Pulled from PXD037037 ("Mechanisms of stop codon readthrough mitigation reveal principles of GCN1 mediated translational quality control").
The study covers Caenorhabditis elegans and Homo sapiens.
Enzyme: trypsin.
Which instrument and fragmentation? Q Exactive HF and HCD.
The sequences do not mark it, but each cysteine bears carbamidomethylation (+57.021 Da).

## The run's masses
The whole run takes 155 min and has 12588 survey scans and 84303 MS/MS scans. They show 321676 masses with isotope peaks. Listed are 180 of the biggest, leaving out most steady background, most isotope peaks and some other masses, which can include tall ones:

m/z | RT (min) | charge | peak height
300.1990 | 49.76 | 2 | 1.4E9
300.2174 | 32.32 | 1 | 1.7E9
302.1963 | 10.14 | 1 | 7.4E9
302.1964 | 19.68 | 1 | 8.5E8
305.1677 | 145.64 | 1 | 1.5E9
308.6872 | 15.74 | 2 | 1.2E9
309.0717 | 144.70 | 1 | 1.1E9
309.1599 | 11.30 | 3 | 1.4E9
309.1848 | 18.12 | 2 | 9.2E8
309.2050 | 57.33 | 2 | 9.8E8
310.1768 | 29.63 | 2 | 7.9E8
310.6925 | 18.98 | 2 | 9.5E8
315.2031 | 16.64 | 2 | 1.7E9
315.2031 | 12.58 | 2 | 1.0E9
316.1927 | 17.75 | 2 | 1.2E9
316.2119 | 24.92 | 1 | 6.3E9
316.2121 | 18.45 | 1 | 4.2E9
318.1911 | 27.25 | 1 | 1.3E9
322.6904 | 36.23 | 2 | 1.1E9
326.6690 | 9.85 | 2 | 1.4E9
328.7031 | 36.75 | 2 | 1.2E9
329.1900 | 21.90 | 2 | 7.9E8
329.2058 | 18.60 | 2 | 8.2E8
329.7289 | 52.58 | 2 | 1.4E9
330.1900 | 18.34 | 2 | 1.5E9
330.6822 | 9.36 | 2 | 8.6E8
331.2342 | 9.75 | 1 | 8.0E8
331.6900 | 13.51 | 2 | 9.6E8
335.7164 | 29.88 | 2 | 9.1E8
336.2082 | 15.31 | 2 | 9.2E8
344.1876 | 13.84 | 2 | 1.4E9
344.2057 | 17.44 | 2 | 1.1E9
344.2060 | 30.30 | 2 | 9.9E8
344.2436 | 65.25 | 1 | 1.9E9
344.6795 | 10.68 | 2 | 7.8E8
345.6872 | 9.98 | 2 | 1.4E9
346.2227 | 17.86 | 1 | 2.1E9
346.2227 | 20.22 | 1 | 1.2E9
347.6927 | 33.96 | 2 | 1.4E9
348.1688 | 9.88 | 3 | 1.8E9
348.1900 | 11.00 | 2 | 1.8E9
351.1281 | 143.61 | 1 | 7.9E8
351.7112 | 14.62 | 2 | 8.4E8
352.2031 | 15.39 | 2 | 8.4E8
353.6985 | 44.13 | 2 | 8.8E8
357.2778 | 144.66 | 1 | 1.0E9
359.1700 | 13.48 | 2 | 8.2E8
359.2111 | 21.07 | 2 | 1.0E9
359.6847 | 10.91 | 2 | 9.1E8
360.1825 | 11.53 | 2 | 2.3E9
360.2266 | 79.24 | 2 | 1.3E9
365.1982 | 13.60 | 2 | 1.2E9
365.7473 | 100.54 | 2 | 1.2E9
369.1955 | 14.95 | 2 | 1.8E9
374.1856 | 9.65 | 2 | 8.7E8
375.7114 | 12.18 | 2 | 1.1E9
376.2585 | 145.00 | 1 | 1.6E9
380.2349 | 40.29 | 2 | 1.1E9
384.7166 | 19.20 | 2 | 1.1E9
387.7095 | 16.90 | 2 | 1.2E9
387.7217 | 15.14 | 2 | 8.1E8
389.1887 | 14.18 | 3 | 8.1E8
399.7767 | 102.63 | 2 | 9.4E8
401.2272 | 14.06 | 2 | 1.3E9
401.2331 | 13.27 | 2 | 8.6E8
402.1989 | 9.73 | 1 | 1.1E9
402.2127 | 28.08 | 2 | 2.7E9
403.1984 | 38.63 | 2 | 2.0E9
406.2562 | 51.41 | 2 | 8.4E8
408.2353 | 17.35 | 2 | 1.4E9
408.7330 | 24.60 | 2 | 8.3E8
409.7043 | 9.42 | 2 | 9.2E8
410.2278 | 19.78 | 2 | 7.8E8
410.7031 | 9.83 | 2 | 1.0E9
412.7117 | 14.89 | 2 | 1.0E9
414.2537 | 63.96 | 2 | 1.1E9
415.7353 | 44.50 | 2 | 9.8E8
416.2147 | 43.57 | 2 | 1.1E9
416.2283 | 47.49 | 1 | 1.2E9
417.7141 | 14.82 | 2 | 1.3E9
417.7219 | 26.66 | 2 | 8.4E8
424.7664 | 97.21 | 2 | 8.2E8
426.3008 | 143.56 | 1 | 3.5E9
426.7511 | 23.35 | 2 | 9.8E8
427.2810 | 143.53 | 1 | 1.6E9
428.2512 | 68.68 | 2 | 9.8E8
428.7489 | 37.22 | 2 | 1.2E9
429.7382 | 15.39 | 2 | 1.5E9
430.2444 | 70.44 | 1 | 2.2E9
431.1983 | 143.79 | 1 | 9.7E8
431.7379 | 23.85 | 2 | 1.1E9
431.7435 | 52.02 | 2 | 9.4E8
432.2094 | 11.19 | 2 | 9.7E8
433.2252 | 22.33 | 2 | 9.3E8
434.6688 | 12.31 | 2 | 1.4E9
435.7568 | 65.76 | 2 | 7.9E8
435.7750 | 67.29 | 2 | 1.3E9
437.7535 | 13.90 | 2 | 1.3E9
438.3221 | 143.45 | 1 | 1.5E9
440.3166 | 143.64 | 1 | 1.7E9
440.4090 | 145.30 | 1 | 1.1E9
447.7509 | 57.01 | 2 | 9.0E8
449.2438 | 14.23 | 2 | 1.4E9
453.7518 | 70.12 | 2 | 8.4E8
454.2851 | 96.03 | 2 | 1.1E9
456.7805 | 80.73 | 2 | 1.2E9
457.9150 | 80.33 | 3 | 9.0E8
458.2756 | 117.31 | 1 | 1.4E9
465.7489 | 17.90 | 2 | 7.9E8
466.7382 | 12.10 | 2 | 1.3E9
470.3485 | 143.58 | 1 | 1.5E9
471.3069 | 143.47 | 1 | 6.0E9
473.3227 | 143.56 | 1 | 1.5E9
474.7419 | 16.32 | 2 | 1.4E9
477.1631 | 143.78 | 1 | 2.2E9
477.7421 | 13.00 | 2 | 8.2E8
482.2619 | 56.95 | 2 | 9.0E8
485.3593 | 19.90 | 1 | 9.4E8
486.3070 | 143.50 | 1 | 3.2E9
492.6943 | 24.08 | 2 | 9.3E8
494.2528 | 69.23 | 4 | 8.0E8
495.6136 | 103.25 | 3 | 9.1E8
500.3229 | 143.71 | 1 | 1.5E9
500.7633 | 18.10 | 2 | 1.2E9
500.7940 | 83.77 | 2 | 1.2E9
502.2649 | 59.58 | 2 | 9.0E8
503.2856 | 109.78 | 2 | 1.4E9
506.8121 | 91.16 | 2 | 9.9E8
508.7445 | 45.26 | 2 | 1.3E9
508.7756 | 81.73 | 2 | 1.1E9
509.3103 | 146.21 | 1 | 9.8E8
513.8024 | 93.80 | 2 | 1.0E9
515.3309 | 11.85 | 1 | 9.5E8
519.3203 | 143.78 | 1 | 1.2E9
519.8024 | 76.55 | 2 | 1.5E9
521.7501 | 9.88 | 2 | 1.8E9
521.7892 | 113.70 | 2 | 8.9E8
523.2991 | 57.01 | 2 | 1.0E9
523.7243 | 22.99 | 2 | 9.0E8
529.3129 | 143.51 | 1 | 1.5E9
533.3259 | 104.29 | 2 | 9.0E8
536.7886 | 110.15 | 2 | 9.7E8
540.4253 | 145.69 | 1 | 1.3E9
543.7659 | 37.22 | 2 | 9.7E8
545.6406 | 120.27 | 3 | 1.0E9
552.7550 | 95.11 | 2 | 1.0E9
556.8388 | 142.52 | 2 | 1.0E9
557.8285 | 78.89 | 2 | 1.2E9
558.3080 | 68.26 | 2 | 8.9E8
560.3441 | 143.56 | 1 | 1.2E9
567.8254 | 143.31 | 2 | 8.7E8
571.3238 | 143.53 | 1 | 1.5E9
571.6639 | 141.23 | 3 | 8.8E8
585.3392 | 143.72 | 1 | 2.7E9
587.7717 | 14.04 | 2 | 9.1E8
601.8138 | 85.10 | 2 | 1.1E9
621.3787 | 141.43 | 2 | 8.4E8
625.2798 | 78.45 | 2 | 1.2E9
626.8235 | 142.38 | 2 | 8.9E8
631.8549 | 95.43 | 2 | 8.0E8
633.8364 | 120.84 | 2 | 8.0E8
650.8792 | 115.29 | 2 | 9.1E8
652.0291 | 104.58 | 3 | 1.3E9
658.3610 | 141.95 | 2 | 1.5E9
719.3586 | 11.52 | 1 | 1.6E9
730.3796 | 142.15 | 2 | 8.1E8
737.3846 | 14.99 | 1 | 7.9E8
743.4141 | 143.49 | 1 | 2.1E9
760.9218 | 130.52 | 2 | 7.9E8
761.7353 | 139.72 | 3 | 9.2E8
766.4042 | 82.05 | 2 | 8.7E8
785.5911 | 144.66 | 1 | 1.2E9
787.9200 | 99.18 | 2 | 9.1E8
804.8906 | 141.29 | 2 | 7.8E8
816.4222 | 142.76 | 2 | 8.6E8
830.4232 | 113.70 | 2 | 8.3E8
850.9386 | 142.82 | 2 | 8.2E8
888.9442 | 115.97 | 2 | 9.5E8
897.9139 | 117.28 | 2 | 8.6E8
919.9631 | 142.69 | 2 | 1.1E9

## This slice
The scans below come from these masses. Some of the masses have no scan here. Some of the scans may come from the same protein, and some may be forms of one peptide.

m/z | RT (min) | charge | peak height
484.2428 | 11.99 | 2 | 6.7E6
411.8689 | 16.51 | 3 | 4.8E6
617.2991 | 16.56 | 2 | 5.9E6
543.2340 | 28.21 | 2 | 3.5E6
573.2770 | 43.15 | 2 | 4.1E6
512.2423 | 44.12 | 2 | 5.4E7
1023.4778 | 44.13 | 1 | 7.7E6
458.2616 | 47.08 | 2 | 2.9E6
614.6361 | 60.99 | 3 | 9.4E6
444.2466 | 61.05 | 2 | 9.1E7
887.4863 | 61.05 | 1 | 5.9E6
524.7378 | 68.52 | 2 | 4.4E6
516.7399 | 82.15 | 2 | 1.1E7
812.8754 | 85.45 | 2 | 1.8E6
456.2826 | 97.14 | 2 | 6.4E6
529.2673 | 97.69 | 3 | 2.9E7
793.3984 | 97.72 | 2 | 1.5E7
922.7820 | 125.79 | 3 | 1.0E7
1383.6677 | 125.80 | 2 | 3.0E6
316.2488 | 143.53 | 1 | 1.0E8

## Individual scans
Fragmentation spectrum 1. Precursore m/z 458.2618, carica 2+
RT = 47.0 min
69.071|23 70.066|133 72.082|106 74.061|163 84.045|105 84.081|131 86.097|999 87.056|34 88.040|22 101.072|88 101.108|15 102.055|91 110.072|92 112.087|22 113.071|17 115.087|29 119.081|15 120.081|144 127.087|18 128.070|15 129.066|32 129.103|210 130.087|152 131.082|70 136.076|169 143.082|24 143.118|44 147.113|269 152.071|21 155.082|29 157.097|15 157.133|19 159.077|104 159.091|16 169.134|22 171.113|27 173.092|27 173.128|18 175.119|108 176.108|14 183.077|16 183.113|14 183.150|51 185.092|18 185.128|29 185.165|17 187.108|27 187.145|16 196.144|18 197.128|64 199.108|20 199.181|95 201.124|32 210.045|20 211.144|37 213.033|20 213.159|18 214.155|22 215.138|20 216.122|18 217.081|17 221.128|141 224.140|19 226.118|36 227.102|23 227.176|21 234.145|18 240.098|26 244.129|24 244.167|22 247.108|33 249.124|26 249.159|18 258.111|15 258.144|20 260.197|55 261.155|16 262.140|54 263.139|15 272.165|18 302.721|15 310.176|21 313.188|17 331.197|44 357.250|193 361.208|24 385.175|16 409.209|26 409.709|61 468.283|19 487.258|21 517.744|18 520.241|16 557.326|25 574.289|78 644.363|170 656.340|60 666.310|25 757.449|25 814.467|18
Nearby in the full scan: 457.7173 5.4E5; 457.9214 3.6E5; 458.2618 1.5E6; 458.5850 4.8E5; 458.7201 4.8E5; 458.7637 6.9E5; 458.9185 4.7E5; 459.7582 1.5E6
Peptide call: TGISAEPIK (firm)
Protein: cAMP-dependent protein kinase regulatory subunit (kin-2, P30625)
Explained peaks:
147.113  y(1)
260.197  y(2)
357.250  y(3)
557.326  y(5)
644.363  y(6)
757.449  y(7)
814.467  y(8)
159.077  b(2)
129.103  y(1)-H2O
130.087  y(1)-NH3
468.283  y(4)-H2O
74.061  a(1)
131.082  a(2)
244.167  a(3)
143.118  internal GI-CO
171.113  internal GI
173.128  internal IS-CO
183.113  internal IS-H2O
183.150  internal PI-CO
199.108  internal EP-CO
201.124  internal IS
211.144  internal PI
227.102  internal EP
258.144  internal GIS
385.175  internal SAEP
70.066  Imm-P
84.045  Imm-E-H2O
84.081  Imm-K-NH3
86.097  Imm-L/I
101.108  Imm-K
102.055  Imm-E

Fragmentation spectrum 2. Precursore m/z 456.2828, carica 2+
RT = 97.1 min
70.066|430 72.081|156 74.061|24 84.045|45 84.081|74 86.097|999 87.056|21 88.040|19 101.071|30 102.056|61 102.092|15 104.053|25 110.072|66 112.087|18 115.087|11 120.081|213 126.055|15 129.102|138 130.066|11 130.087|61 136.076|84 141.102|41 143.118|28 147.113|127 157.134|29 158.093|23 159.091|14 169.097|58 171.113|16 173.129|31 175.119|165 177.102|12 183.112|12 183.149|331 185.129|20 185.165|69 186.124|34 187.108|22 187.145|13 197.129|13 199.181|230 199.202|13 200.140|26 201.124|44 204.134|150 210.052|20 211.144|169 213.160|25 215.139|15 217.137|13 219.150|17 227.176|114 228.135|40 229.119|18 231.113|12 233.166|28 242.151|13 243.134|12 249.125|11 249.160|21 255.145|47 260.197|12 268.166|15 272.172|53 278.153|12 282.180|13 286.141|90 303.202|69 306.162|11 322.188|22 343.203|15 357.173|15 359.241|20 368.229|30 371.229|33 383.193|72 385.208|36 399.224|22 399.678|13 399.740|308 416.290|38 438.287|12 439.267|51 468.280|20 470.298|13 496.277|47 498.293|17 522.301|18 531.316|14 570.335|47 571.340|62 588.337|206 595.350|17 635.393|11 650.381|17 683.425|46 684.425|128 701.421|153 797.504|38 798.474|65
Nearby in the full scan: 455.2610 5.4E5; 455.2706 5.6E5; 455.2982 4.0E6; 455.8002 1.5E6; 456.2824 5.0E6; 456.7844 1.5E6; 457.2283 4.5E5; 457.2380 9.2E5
Peptide call: LPLGDIVGK (firm)
Protein: Neuroligin-like protein glit-1 (glit-1, Q20826)
Explained peaks:
147.113  y(1)
204.134  y(2)
303.202  y(3)
416.290  y(4)
531.316  y(5)
588.337  y(6)
701.421  y(7)
798.474  y(8)
399.740  y(8)(2+)
211.144  b(2)
496.277  b(5)
129.102  y(1)-H2O
130.087  y(1)-NH3
186.124  y(2)-H2O
187.108  y(2)-NH3
183.149  a(2)
468.280  a(5)
143.118  internal LG-CO
171.113  internal LG
185.165  internal IV-CO
201.124  internal DI-CO
213.160  internal IV
229.119  internal DI
268.166  internal PLG
286.141  internal LGD
383.193  internal PLGD
385.208  internal GDIV
399.224  internal LGDI
595.350  internal PLGDIV
70.066  Imm-P
72.081  Imm-V
84.081  Imm-K-NH3
86.097  Imm-L/I
88.040  Imm-D

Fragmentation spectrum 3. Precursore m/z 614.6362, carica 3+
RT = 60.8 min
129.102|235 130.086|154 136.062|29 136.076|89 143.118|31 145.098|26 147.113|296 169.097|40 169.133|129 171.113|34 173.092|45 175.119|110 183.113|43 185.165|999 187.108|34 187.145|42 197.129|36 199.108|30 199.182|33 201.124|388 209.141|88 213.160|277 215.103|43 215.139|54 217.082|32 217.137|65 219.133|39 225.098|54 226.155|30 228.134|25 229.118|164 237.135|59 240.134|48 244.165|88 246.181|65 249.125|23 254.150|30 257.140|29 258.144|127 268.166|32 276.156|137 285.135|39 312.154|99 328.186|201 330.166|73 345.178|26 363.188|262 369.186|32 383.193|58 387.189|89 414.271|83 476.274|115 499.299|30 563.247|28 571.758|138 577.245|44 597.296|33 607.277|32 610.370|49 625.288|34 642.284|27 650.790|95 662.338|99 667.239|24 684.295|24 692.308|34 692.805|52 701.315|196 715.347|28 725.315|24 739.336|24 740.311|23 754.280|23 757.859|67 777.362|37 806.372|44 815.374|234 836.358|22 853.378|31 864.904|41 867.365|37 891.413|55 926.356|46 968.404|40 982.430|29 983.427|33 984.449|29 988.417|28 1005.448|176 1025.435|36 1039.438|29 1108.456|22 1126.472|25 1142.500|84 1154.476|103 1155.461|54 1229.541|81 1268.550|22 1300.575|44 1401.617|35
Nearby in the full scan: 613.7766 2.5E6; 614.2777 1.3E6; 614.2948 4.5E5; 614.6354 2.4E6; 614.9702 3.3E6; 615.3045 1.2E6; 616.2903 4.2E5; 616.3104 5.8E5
Peptide call: LVDITASHNNDGEISEK (firm)
Protein: Minor capsid protein (spig-9, Q20724)
Explained peaks:
147.113  y(1)
276.156  y(2)
363.188  y(3)
476.274  y(4)
662.338  y(6)
777.362  y(7)
891.413  y(8)
1005.448  y(9)
1142.500  y(10)
571.758  y(10)(2+)
1229.541  y(11)
1300.575  y(12)
650.790  y(12)(2+)
1401.617  y(13)
701.315  y(13)(2+)
757.859  y(14)(2+)
815.374  y(15)(2+)
864.904  y(16)(2+)
213.160  b(2)
328.186  b(3)
129.102  y(1)-H2O
130.086  y(1)-NH3
258.144  y(2)-H2O
345.178  y(3)-H2O
173.092  y(3)-H2O(2+)
988.417  y(9)-NH3
563.247  y(10)-NH3(2+)
642.284  y(12)-NH3(2+)
692.308  y(13)-H2O(2+)
692.805  y(13)-NH3(2+)
806.372  y(15)-H2O(2+)
185.165  a(2)
183.113  internal IS-H2O
187.108  internal VD-CO
187.145  internal IT-CO
197.129  internal IT-H2O
201.124  internal IS
215.103  internal VD
215.139  internal IT
217.082  internal SE
225.098  internal SH
229.118  internal DI
312.154  internal DIT-H2O
330.166  internal DIT
387.189  internal GEIS

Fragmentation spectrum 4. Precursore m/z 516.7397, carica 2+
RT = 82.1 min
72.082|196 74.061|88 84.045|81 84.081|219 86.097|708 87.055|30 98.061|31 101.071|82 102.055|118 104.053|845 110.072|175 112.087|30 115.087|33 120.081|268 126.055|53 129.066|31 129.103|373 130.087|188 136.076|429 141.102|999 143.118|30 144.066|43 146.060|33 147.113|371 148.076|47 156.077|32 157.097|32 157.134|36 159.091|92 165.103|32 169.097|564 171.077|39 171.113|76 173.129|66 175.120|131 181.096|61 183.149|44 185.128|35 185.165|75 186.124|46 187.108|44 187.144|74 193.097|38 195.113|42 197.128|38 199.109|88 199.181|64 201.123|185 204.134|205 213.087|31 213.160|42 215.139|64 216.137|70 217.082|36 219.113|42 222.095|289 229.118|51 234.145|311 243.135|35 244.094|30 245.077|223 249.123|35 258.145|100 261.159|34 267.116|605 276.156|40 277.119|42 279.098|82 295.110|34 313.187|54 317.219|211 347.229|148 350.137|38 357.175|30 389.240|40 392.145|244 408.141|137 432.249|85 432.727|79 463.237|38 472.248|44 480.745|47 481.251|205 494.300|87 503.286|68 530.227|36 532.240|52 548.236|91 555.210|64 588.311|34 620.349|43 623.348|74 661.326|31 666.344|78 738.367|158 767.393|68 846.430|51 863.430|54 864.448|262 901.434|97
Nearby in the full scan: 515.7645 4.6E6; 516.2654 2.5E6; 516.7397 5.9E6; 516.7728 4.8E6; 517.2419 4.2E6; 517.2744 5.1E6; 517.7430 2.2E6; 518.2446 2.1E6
Peptide call: MYDEFLSK (firm)
Protein: cAMP-dependent protein kinase regulatory subunit (kin-2, P30625)
Explained peaks:
147.113  y(1)
234.145  y(2)
347.229  y(3)
494.300  y(4)
623.348  y(5)
738.367  y(6)
901.434  y(7)
295.110  b(2)
129.103  y(1)-H2O
130.087  y(1)-NH3
216.137  y(2)-H2O
267.116  a(2)
392.145  internal DEF
408.141  internal YDE
555.210  internal YDEF
84.045  Imm-E-H2O
84.081  Imm-K-NH3
86.097  Imm-L/I
102.055  Imm-E
104.053  Imm-M
120.081  Imm-F
136.076  Imm-Y

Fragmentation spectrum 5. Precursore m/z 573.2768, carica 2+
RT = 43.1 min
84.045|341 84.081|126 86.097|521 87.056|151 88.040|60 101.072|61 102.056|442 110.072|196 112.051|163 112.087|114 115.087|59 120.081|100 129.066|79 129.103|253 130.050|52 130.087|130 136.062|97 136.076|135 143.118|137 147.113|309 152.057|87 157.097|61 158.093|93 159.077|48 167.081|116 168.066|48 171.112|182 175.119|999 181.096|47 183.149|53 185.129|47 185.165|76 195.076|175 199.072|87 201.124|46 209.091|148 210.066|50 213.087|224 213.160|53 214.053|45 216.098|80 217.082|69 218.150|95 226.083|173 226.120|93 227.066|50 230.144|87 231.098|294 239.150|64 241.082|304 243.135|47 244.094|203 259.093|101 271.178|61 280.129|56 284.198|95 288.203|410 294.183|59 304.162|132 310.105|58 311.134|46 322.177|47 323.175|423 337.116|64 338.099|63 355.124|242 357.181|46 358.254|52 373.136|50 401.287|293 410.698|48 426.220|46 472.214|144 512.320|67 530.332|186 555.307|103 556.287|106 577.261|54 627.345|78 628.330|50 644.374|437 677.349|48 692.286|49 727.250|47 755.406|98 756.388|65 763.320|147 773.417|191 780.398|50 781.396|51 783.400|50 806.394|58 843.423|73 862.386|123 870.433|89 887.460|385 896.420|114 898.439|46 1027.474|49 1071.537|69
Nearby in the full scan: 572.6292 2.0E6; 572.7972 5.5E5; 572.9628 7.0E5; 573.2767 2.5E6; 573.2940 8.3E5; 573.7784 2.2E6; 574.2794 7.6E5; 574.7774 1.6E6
Peptide call: EENENELIR (firm)
Protein: Phosphatidylcholine transfer protein (C06H2.2, Q17764)
Explained peaks:
175.119  y(1)
288.203  y(2)
401.287  y(3)
530.332  y(4)
644.374  y(5)
773.417  y(6)
887.460  y(7)
259.093  b(2)
373.136  b(3)
158.093  y(1)-NH3
271.178  y(2)-NH3
512.320  y(4)-H2O
627.345  y(5)-NH3
755.406  y(6)-H2O
756.388  y(6)-NH3
870.433  y(7)-NH3
241.082  b(2)-H2O
355.124  b(3)-H2O
727.250  b(6)-H2O
102.056  a(1)
231.098  a(2)
216.098  internal EN-CO
226.083  internal EN-H2O
243.135  internal EL
244.094  internal EN
84.045  Imm-E-H2O
86.097  Imm-L/I
87.056  Imm-N
112.087  Imm-R-NH3

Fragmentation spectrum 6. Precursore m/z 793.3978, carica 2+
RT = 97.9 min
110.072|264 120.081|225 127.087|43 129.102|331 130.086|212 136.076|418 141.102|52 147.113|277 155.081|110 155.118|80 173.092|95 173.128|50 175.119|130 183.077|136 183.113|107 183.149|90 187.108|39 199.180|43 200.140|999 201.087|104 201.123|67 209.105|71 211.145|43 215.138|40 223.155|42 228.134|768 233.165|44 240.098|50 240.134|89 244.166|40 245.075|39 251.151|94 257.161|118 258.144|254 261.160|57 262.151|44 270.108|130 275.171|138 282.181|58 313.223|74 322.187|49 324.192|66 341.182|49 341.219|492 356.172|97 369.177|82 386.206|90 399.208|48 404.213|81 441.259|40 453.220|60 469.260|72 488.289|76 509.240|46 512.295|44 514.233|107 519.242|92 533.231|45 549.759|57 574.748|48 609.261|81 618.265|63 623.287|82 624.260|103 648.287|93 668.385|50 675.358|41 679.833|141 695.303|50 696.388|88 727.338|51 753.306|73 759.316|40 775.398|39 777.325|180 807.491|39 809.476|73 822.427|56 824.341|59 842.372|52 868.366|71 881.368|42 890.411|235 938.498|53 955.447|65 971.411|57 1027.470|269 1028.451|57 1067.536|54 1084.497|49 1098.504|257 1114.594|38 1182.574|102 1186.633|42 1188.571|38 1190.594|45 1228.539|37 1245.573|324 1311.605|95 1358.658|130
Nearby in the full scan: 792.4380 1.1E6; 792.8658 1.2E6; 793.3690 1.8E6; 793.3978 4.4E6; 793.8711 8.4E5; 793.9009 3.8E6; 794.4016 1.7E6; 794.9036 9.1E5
Peptide call: NLLFAHLEEDEQK (firm)
Protein: cAMP-dependent protein kinase regulatory subunit (kin-2, P30625)
Explained peaks:
147.113  y(1)
275.171  y(2)
404.213  y(3)
519.242  y(4)
648.287  y(5)
777.325  y(6)
890.411  y(7)
1027.470  y(8)
514.233  y(8)(2+)
1098.504  y(9)
549.759  y(9)(2+)
1245.573  y(10)
623.287  y(10)(2+)
1358.658  y(11)
679.833  y(11)(2+)
228.134  b(2)
341.219  b(3)
488.289  b(4)
696.388  b(6)
809.476  b(7)
938.498  b(8)
1067.536  b(9)
1182.574  b(10)
1311.605  b(11)
129.102  y(1)-H2O
130.086  y(1)-NH3
257.161  y(2)-H2O
258.144  y(2)-NH3
386.206  y(3)-H2O
759.316  y(6)-H2O
1228.539  y(10)-NH3
324.192  b(3)-NH3
200.140  a(2)
313.223  a(3)
668.385  a(6)
209.105  internal AH
223.155  internal HL-CO
233.165  internal LF-CO
245.075  internal ED
251.151  internal HL
261.160  internal LF
322.187  internal AHL
356.172  internal FAH
110.072  Imm-H
120.081  Imm-F

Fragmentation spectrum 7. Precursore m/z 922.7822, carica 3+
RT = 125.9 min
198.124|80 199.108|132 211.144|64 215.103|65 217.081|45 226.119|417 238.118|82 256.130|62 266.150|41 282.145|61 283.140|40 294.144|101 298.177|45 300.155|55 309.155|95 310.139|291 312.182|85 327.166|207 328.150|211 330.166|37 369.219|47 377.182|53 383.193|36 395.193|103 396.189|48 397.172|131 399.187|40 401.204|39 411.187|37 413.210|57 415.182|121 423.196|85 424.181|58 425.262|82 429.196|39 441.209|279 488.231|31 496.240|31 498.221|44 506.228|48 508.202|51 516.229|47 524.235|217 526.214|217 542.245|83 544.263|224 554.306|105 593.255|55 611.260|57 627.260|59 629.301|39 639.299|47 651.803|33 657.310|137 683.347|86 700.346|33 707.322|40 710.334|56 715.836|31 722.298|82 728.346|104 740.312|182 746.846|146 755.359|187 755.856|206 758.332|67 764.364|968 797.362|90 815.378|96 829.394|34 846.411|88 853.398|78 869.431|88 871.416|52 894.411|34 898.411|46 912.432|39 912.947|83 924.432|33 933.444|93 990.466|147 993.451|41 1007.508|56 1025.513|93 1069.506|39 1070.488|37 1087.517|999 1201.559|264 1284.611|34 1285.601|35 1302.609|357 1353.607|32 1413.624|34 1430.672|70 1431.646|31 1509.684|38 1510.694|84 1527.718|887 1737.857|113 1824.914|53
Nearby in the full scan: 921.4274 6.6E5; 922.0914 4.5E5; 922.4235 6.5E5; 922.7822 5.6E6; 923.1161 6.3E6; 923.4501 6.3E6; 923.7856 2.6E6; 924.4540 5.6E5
Peptide call: (+42.01)-ATPTESELASPIPQTNPGSYEELHR (firm)
Protein: Mitochondrial import receptor subunit TOM40 homolog (tomm-40, Q18090)
Explained peaks:
312.182  y(2)
425.262  y(3)
554.306  y(4)
683.347  y(5)
846.411  y(6)
933.444  y(7)
990.466  y(8)
1087.517  y(9)
544.263  y(9)(2+)
1201.559  y(10)
1302.609  y(11)
651.803  y(11)(2+)
1430.672  y(12)
715.836  y(12)(2+)
1527.718  y(13)
764.364  y(13)(2+)
1737.857  y(15)
869.431  y(15)(2+)
912.947  y(16)(2+)
215.103  b(2)
542.245  b(5)
1069.506  y(9)-H2O
1070.488  y(9)-NH3
707.322  y(12)-NH3(2+)
1510.694  y(13)-NH3
755.359  y(13)-H2O(2+)
755.856  y(13)-NH3(2+)
294.144  b(3)-H2O
395.193  b(4)-H2O
524.235  b(5)-H2O
740.312  b(7)-H2O
853.398  b(8)-H2O
924.432  b(9)-H2O
198.124  internal PQ-CO
199.108  internal TP
211.144  internal PI
217.081  internal ES
226.119  internal PQ
238.118  internal ASP-H2O
256.130  internal ASP
282.145  internal TPT-H2O
298.177  internal SPI
300.155  internal TPT
309.155  internal PQT-H2O
310.139  internal PTE-H2O
327.166  internal PQT
328.150  internal PTE
330.166  internal SEL
401.204  internal SELA
415.182  internal PTES
429.196  internal TPTE
441.209  internal PQTN
657.310  internal PTESEL

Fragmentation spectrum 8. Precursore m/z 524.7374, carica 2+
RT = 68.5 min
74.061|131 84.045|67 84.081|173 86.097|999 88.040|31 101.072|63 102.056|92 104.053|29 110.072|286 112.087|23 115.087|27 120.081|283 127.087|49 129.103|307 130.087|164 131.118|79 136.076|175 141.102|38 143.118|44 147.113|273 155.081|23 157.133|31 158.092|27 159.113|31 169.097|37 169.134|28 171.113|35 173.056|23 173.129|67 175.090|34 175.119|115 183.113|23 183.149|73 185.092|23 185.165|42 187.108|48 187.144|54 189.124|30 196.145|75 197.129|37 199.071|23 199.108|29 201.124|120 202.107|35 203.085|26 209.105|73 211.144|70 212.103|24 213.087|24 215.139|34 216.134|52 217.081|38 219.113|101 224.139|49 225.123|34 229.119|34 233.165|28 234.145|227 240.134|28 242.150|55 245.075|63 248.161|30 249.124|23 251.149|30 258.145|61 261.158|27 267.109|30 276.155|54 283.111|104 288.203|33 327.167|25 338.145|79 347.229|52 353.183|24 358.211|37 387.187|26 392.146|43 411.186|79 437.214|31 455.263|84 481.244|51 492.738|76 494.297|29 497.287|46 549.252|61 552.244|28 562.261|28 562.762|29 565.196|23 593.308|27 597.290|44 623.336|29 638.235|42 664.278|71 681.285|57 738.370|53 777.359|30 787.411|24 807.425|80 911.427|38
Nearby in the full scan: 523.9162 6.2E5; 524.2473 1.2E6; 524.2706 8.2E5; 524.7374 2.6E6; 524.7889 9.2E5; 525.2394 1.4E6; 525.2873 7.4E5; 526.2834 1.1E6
Relative to scan 4, this peptide measures about 16.00 Da heavier. The peaks in common include that scan's y(1), y(2), y(3), y(4), y(5) and y(6).
Peptide call: M(+15.99)YDEFLSK (firm)
Protein: cAMP-dependent protein kinase regulatory subunit (kin-2, P30625)
Explained peaks:
147.113  y(1)
234.145  y(2)
347.229  y(3)
494.297  y(4)
623.336  y(5)
738.370  y(6)
129.103  y(1)-H2O
130.087  y(1)-NH3
216.134  y(2)-H2O
283.111  a(2)
492.738  precursor-CH4SO(2+)
392.146  internal DEF
84.045  Imm-E-H2O
84.081  Imm-K-NH3
86.097  Imm-L/I
88.040  Imm-D
102.056  Imm-E
104.053  Imm-M
120.081  Imm-F
136.076  Imm-Y
Likely co-fragmented peptide: AHEVDELLDGSEEK (3+, m/z 524.25): b(2) 209.105, y(2) 276.155, b(3) 338.145, b(4) 437.214, y(5) 549.252, b(5) 552.244, y(6) 664.278, b(6) 681.285, y(7) 777.359

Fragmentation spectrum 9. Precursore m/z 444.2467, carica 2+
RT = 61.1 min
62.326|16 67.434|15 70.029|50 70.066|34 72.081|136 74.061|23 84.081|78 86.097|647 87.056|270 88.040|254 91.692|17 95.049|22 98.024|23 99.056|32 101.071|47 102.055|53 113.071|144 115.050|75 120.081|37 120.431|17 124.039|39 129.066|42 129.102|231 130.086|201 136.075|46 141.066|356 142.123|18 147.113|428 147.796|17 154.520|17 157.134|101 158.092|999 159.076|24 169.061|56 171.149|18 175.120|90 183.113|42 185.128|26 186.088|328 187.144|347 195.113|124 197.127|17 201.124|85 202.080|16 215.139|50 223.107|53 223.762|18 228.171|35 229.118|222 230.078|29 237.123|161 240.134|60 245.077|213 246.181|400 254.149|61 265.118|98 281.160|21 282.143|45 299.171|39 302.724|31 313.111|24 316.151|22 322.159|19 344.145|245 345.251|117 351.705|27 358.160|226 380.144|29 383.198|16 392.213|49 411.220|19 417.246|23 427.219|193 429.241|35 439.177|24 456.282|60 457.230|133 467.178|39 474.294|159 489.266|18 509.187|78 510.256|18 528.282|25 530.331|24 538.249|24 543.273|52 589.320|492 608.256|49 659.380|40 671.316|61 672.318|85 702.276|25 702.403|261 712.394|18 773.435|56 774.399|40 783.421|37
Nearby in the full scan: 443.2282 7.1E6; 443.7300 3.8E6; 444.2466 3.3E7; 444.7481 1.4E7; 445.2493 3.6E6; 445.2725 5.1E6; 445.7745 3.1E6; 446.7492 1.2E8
Peptide call: NALDEVVK (firm)
Protein: Signal peptidase complex subunit 2 (spcs-2, Q9XWW1)
Explained peaks:
147.113  y(1)
246.181  y(2)
345.251  y(3)
474.294  y(4)
589.320  y(5)
702.403  y(6)
351.705  y(6)(2+)
773.435  y(7)
186.088  b(2)
299.171  b(3)
129.102  y(1)-H2O
130.086  y(1)-NH3
228.171  y(2)-H2O
456.282  y(4)-H2O
169.061  b(2)-NH3
281.160  b(3)-H2O
282.143  b(3)-NH3
87.056  a(1)
158.092  a(2)
157.134  internal AL-CO
185.128  internal AL
201.124  internal LD-CO
229.118  internal LD
245.077  internal DE
344.145  internal DEV
358.160  internal LDE
457.230  internal LDEV
72.081  Imm-V
84.081  Imm-K-NH3
86.097  Imm-L/I
88.040  Imm-D
102.055  Imm-E

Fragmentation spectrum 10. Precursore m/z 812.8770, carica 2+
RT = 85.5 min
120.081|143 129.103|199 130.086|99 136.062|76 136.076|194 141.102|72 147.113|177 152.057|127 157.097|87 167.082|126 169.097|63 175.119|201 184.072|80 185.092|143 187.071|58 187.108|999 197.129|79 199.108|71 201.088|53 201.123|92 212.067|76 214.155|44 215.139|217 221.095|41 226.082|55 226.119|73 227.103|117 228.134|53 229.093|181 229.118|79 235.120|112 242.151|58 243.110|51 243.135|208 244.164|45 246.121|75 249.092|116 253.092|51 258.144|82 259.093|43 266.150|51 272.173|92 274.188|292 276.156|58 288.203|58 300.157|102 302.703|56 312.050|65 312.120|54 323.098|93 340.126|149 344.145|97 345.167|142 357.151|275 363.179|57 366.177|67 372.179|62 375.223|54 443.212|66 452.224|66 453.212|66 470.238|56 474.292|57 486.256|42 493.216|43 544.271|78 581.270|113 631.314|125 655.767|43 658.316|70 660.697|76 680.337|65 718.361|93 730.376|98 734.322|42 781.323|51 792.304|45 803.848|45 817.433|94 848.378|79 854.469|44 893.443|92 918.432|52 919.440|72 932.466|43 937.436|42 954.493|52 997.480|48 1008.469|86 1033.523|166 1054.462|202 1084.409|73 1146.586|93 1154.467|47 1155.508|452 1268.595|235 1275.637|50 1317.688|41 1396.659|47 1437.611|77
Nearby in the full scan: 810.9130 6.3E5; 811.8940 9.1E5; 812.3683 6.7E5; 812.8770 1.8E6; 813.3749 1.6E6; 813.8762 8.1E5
Peptide call: no reliable match

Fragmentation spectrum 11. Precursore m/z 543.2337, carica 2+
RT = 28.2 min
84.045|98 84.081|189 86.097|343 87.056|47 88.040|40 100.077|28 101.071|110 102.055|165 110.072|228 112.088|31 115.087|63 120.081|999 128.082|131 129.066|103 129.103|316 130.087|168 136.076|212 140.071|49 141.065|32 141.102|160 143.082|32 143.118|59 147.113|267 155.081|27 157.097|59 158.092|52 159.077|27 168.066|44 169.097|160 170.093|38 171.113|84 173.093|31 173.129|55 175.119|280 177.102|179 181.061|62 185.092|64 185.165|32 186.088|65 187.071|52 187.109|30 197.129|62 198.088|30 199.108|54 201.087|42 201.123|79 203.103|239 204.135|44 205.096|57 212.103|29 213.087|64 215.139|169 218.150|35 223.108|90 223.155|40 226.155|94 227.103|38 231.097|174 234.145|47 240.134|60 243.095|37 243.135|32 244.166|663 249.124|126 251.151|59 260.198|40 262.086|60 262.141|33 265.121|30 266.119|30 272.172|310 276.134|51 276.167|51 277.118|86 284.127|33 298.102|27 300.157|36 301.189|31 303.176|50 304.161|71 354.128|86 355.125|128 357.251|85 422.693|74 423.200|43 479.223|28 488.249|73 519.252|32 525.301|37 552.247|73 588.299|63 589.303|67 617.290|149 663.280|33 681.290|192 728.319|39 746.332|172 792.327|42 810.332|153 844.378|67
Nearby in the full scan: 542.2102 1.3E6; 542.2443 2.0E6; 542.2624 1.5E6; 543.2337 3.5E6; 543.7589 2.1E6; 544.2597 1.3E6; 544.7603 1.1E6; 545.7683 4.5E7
Peptide call: AGFEEEM(+15.99)TR (firm)
Protein: Ubiquitin carboxyl-terminal hydrolase 14 (usp-14, Q17361)
Explained peaks:
175.119  y(1)
276.167  y(2)
423.200  y(3)
552.247  y(4)
681.290  y(5)
810.332  y(6)
129.066  b(2)
276.134  b(3)
158.092  y(1)-NH3
488.249  y(4)-CH4SO
617.290  y(5)-CH4SO
663.280  y(5)-H2O
746.332  y(6)-CH4SO
792.327  y(6)-H2O
101.071  a(2)
84.045  Imm-E-H2O
102.055  Imm-E
112.088  Imm-R-NH3
120.081  Imm-F

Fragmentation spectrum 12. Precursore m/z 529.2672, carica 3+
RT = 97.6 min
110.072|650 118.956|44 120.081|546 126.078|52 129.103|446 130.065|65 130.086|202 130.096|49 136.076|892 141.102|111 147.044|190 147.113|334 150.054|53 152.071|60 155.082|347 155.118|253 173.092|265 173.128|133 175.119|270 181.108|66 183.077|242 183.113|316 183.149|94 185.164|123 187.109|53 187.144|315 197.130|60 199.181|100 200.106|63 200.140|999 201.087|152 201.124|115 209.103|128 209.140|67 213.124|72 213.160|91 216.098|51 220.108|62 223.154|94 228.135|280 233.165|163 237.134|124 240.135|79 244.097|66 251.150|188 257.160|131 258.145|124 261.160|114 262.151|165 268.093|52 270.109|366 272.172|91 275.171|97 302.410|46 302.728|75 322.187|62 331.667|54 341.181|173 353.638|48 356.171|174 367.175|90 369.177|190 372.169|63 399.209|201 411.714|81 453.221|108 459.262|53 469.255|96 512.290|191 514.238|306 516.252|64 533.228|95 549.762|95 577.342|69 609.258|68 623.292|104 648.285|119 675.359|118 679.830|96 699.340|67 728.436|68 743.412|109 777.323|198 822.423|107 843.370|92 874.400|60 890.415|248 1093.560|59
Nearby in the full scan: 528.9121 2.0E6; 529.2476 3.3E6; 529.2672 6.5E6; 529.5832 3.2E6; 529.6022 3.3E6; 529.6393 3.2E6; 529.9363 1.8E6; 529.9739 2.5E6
Same neutral mass as scan 6, in a different charge state and at about the same time. Shared peaks include that scan's y(2), y(5), y(6), y(7), y(8)(2+), y(9)(2+), y(10)(2+) and y(11)(2+).
Peptide call: NLLFAHLEEDEQK (firm)
Protein: cAMP-dependent protein kinase regulatory subunit (kin-2, P30625)
Explained peaks:
147.113  y(1)
275.171  y(2)
648.285  y(5)
777.323  y(6)
890.415  y(7)
514.238  y(8)(2+)
549.762  y(9)(2+)
623.292  y(10)(2+)
679.830  y(11)(2+)
228.135  b(2)
129.103  y(1)-H2O
130.086  y(1)-NH3
257.160  y(2)-H2O
258.145  y(2)-NH3
200.140  a(2)
322.187  internal AHL
356.171  internal FAH
469.255  internal LFAH
110.072  Imm-H
120.081  Imm-F

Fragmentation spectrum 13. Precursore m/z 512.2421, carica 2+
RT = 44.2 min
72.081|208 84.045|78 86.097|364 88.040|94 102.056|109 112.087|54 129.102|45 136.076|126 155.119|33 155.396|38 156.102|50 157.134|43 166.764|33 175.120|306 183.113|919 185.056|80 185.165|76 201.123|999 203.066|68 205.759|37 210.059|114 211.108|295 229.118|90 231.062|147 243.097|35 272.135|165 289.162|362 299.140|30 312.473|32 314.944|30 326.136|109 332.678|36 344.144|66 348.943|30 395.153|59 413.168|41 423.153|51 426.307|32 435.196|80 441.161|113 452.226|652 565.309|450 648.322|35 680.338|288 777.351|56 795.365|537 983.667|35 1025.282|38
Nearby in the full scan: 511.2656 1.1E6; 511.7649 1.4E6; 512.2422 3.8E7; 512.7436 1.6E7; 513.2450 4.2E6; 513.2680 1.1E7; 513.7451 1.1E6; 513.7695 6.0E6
Peptide call: EVDDLYNR (firm)
Protein: Signal peptidase complex subunit 2 (spcs-2, Q9XWW1)
Explained peaks:
175.120  y(1)
289.162  y(2)
452.226  y(3)
565.309  y(4)
680.338  y(5)
795.365  y(6)
229.118  b(2)
344.144  b(3)
272.135  y(2)-NH3
435.196  y(3)-NH3
777.351  y(6)-H2O
211.108  b(2)-H2O
326.136  b(3)-H2O
441.161  b(4)-H2O
102.056  a(1)
201.123  a(2)
203.066  internal DD-CO
231.062  internal DD
72.081  Imm-V
84.045  Imm-E-H2O
86.097  Imm-L/I
88.040  Imm-D
112.087  Imm-R-NH3
136.076  Imm-Y

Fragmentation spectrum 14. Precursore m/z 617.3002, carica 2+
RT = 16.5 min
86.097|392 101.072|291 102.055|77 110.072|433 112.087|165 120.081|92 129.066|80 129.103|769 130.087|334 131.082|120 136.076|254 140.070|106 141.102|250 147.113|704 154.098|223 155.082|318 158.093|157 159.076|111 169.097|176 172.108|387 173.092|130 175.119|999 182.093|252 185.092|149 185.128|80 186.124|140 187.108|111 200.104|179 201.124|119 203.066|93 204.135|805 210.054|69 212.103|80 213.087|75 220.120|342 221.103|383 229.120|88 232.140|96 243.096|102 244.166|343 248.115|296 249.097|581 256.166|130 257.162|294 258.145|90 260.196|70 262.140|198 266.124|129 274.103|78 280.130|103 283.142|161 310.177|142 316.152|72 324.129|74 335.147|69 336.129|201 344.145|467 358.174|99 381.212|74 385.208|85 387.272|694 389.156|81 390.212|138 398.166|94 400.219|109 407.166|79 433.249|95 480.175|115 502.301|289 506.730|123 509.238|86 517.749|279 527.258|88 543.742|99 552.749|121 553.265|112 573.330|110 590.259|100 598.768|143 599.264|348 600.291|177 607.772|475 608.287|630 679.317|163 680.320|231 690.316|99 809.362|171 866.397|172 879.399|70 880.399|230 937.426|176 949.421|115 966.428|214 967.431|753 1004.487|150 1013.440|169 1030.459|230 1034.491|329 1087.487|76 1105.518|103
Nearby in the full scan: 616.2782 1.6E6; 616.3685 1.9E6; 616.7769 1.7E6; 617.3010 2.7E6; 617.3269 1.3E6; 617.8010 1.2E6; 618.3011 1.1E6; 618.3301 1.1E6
Peptide call: QAPANDQQAYK (firm)
Protein: Minor capsid protein (spig-9, Q20724)
Explained peaks:
147.113  y(1)
310.177  y(2)
381.212  y(3)
866.397  y(7)
937.426  y(8)
1034.491  y(9)
517.749  y(9)(2+)
1105.518  y(10)
553.265  y(10)(2+)
200.104  b(2)
1087.487  b(10)
129.103  y(1)-H2O
130.087  y(1)-NH3
509.238  y(9)-NH3(2+)
182.093  b(2)-H2O
280.130  b(3)-NH3
101.072  a(1)
172.108  a(2)
608.287  precursor-H2O(2+)
283.142  internal PAN
398.166  internal PAND
136.076  Imm-Y

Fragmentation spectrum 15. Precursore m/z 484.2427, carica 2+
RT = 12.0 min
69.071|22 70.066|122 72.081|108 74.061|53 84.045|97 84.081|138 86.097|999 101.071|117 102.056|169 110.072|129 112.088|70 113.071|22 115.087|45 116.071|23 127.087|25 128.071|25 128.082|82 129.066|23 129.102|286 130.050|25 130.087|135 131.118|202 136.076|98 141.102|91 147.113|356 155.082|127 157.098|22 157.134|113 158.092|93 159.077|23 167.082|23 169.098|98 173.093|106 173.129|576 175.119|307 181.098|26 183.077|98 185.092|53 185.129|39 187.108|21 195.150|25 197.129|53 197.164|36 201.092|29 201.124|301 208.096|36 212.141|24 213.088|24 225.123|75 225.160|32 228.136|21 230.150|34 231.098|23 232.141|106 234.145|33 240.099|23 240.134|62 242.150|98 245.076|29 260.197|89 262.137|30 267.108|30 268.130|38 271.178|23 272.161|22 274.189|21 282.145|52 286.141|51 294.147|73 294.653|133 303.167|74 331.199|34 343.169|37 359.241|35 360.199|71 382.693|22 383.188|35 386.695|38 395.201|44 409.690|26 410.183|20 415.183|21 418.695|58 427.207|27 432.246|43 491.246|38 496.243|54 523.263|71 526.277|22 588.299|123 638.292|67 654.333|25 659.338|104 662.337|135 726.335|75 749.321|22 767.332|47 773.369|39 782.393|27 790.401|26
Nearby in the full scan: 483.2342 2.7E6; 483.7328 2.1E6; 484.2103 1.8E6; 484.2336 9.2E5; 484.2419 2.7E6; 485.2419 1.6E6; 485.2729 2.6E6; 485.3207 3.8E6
Peptide call: IQTETTM(+15.99)K (firm)
Protein: Ubiquitin carboxyl-terminal hydrolase 14 (usp-14, Q17361)
Explained peaks:
147.113  y(1)
294.147  y(2)
395.201  y(3)
496.243  y(4)
726.335  y(6)
242.150  b(2)
129.102  y(1)-H2O
130.087  y(1)-NH3
230.150  y(2)-CH4SO
331.199  y(3)-CH4SO
432.246  y(4)-CH4SO
662.337  y(6)-CH4SO
790.401  y(7)-CH4SO
418.695  y(7)-H2O(2+)
225.123  b(2)-NH3
74.061  Imm-T
84.045  Imm-E-H2O
84.081  Imm-K-NH3
86.097  Imm-L/I
101.071  Imm-Q
102.056  Imm-E

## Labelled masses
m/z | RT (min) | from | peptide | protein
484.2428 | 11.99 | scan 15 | IQTETTM(+15.99)K | usp-14
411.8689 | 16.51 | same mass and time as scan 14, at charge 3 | QAPANDQQAYK | spig-9
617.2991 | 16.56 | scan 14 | QAPANDQQAYK | spig-9
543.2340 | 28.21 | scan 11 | AGFEEEM(+15.99)TR | usp-14
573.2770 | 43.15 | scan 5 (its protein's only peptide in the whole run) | EENENELIR | C06H2.2 (rests on one peptide)
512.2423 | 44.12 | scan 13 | EVDDLYNR | spcs-2
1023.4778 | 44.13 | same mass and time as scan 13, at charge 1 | EVDDLYNR | spcs-2
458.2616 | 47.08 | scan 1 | TGISAEPIK | kin-2
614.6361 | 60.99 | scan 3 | LVDITASHNNDGEISEK | spig-9
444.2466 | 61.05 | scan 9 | NALDEVVK | spcs-2
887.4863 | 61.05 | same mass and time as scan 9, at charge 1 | NALDEVVK | spcs-2
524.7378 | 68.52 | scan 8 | M(+15.99)YDEFLSK | kin-2
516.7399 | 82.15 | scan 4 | MYDEFLSK | kin-2
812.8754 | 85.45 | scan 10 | unknown | -
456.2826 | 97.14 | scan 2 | LPLGDIVGK | glit-1
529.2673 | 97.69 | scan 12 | NLLFAHLEEDEQK | kin-2
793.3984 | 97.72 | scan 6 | NLLFAHLEEDEQK | kin-2
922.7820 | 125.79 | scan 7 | (+42.01)-ATPTESELASPIPQTNPGSYEELHR | tomm-40
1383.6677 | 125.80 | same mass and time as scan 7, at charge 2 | (+42.01)-ATPTESELASPIPQTNPGSYEELHR | tomm-40
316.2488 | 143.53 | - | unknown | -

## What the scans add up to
- Scans 1, 4, 6, 8 and 12: 3 peptides of cAMP-dependent protein kinase regulatory subunit (kin-2, P30625). These scans cover residues 84-92, 120-132 and 230-237 of its 366 residues.
- Scans 3 and 14: 2 peptides of Minor capsid protein (spig-9, Q20724). These scans cover residues 44-60 and 79-89 of its 114 residues.
- Scans 9 and 13: 2 peptides of Signal peptidase complex subunit 2 (spcs-2, Q9XWW1). These scans cover residues 19-26 and 167-174 of its 180 residues.
- Scans 11 and 15: 2 peptides of Ubiquitin carboxyl-terminal hydrolase 14 (usp-14, Q17361). These scans cover residues 220-227 and 262-270 of its 489 residues.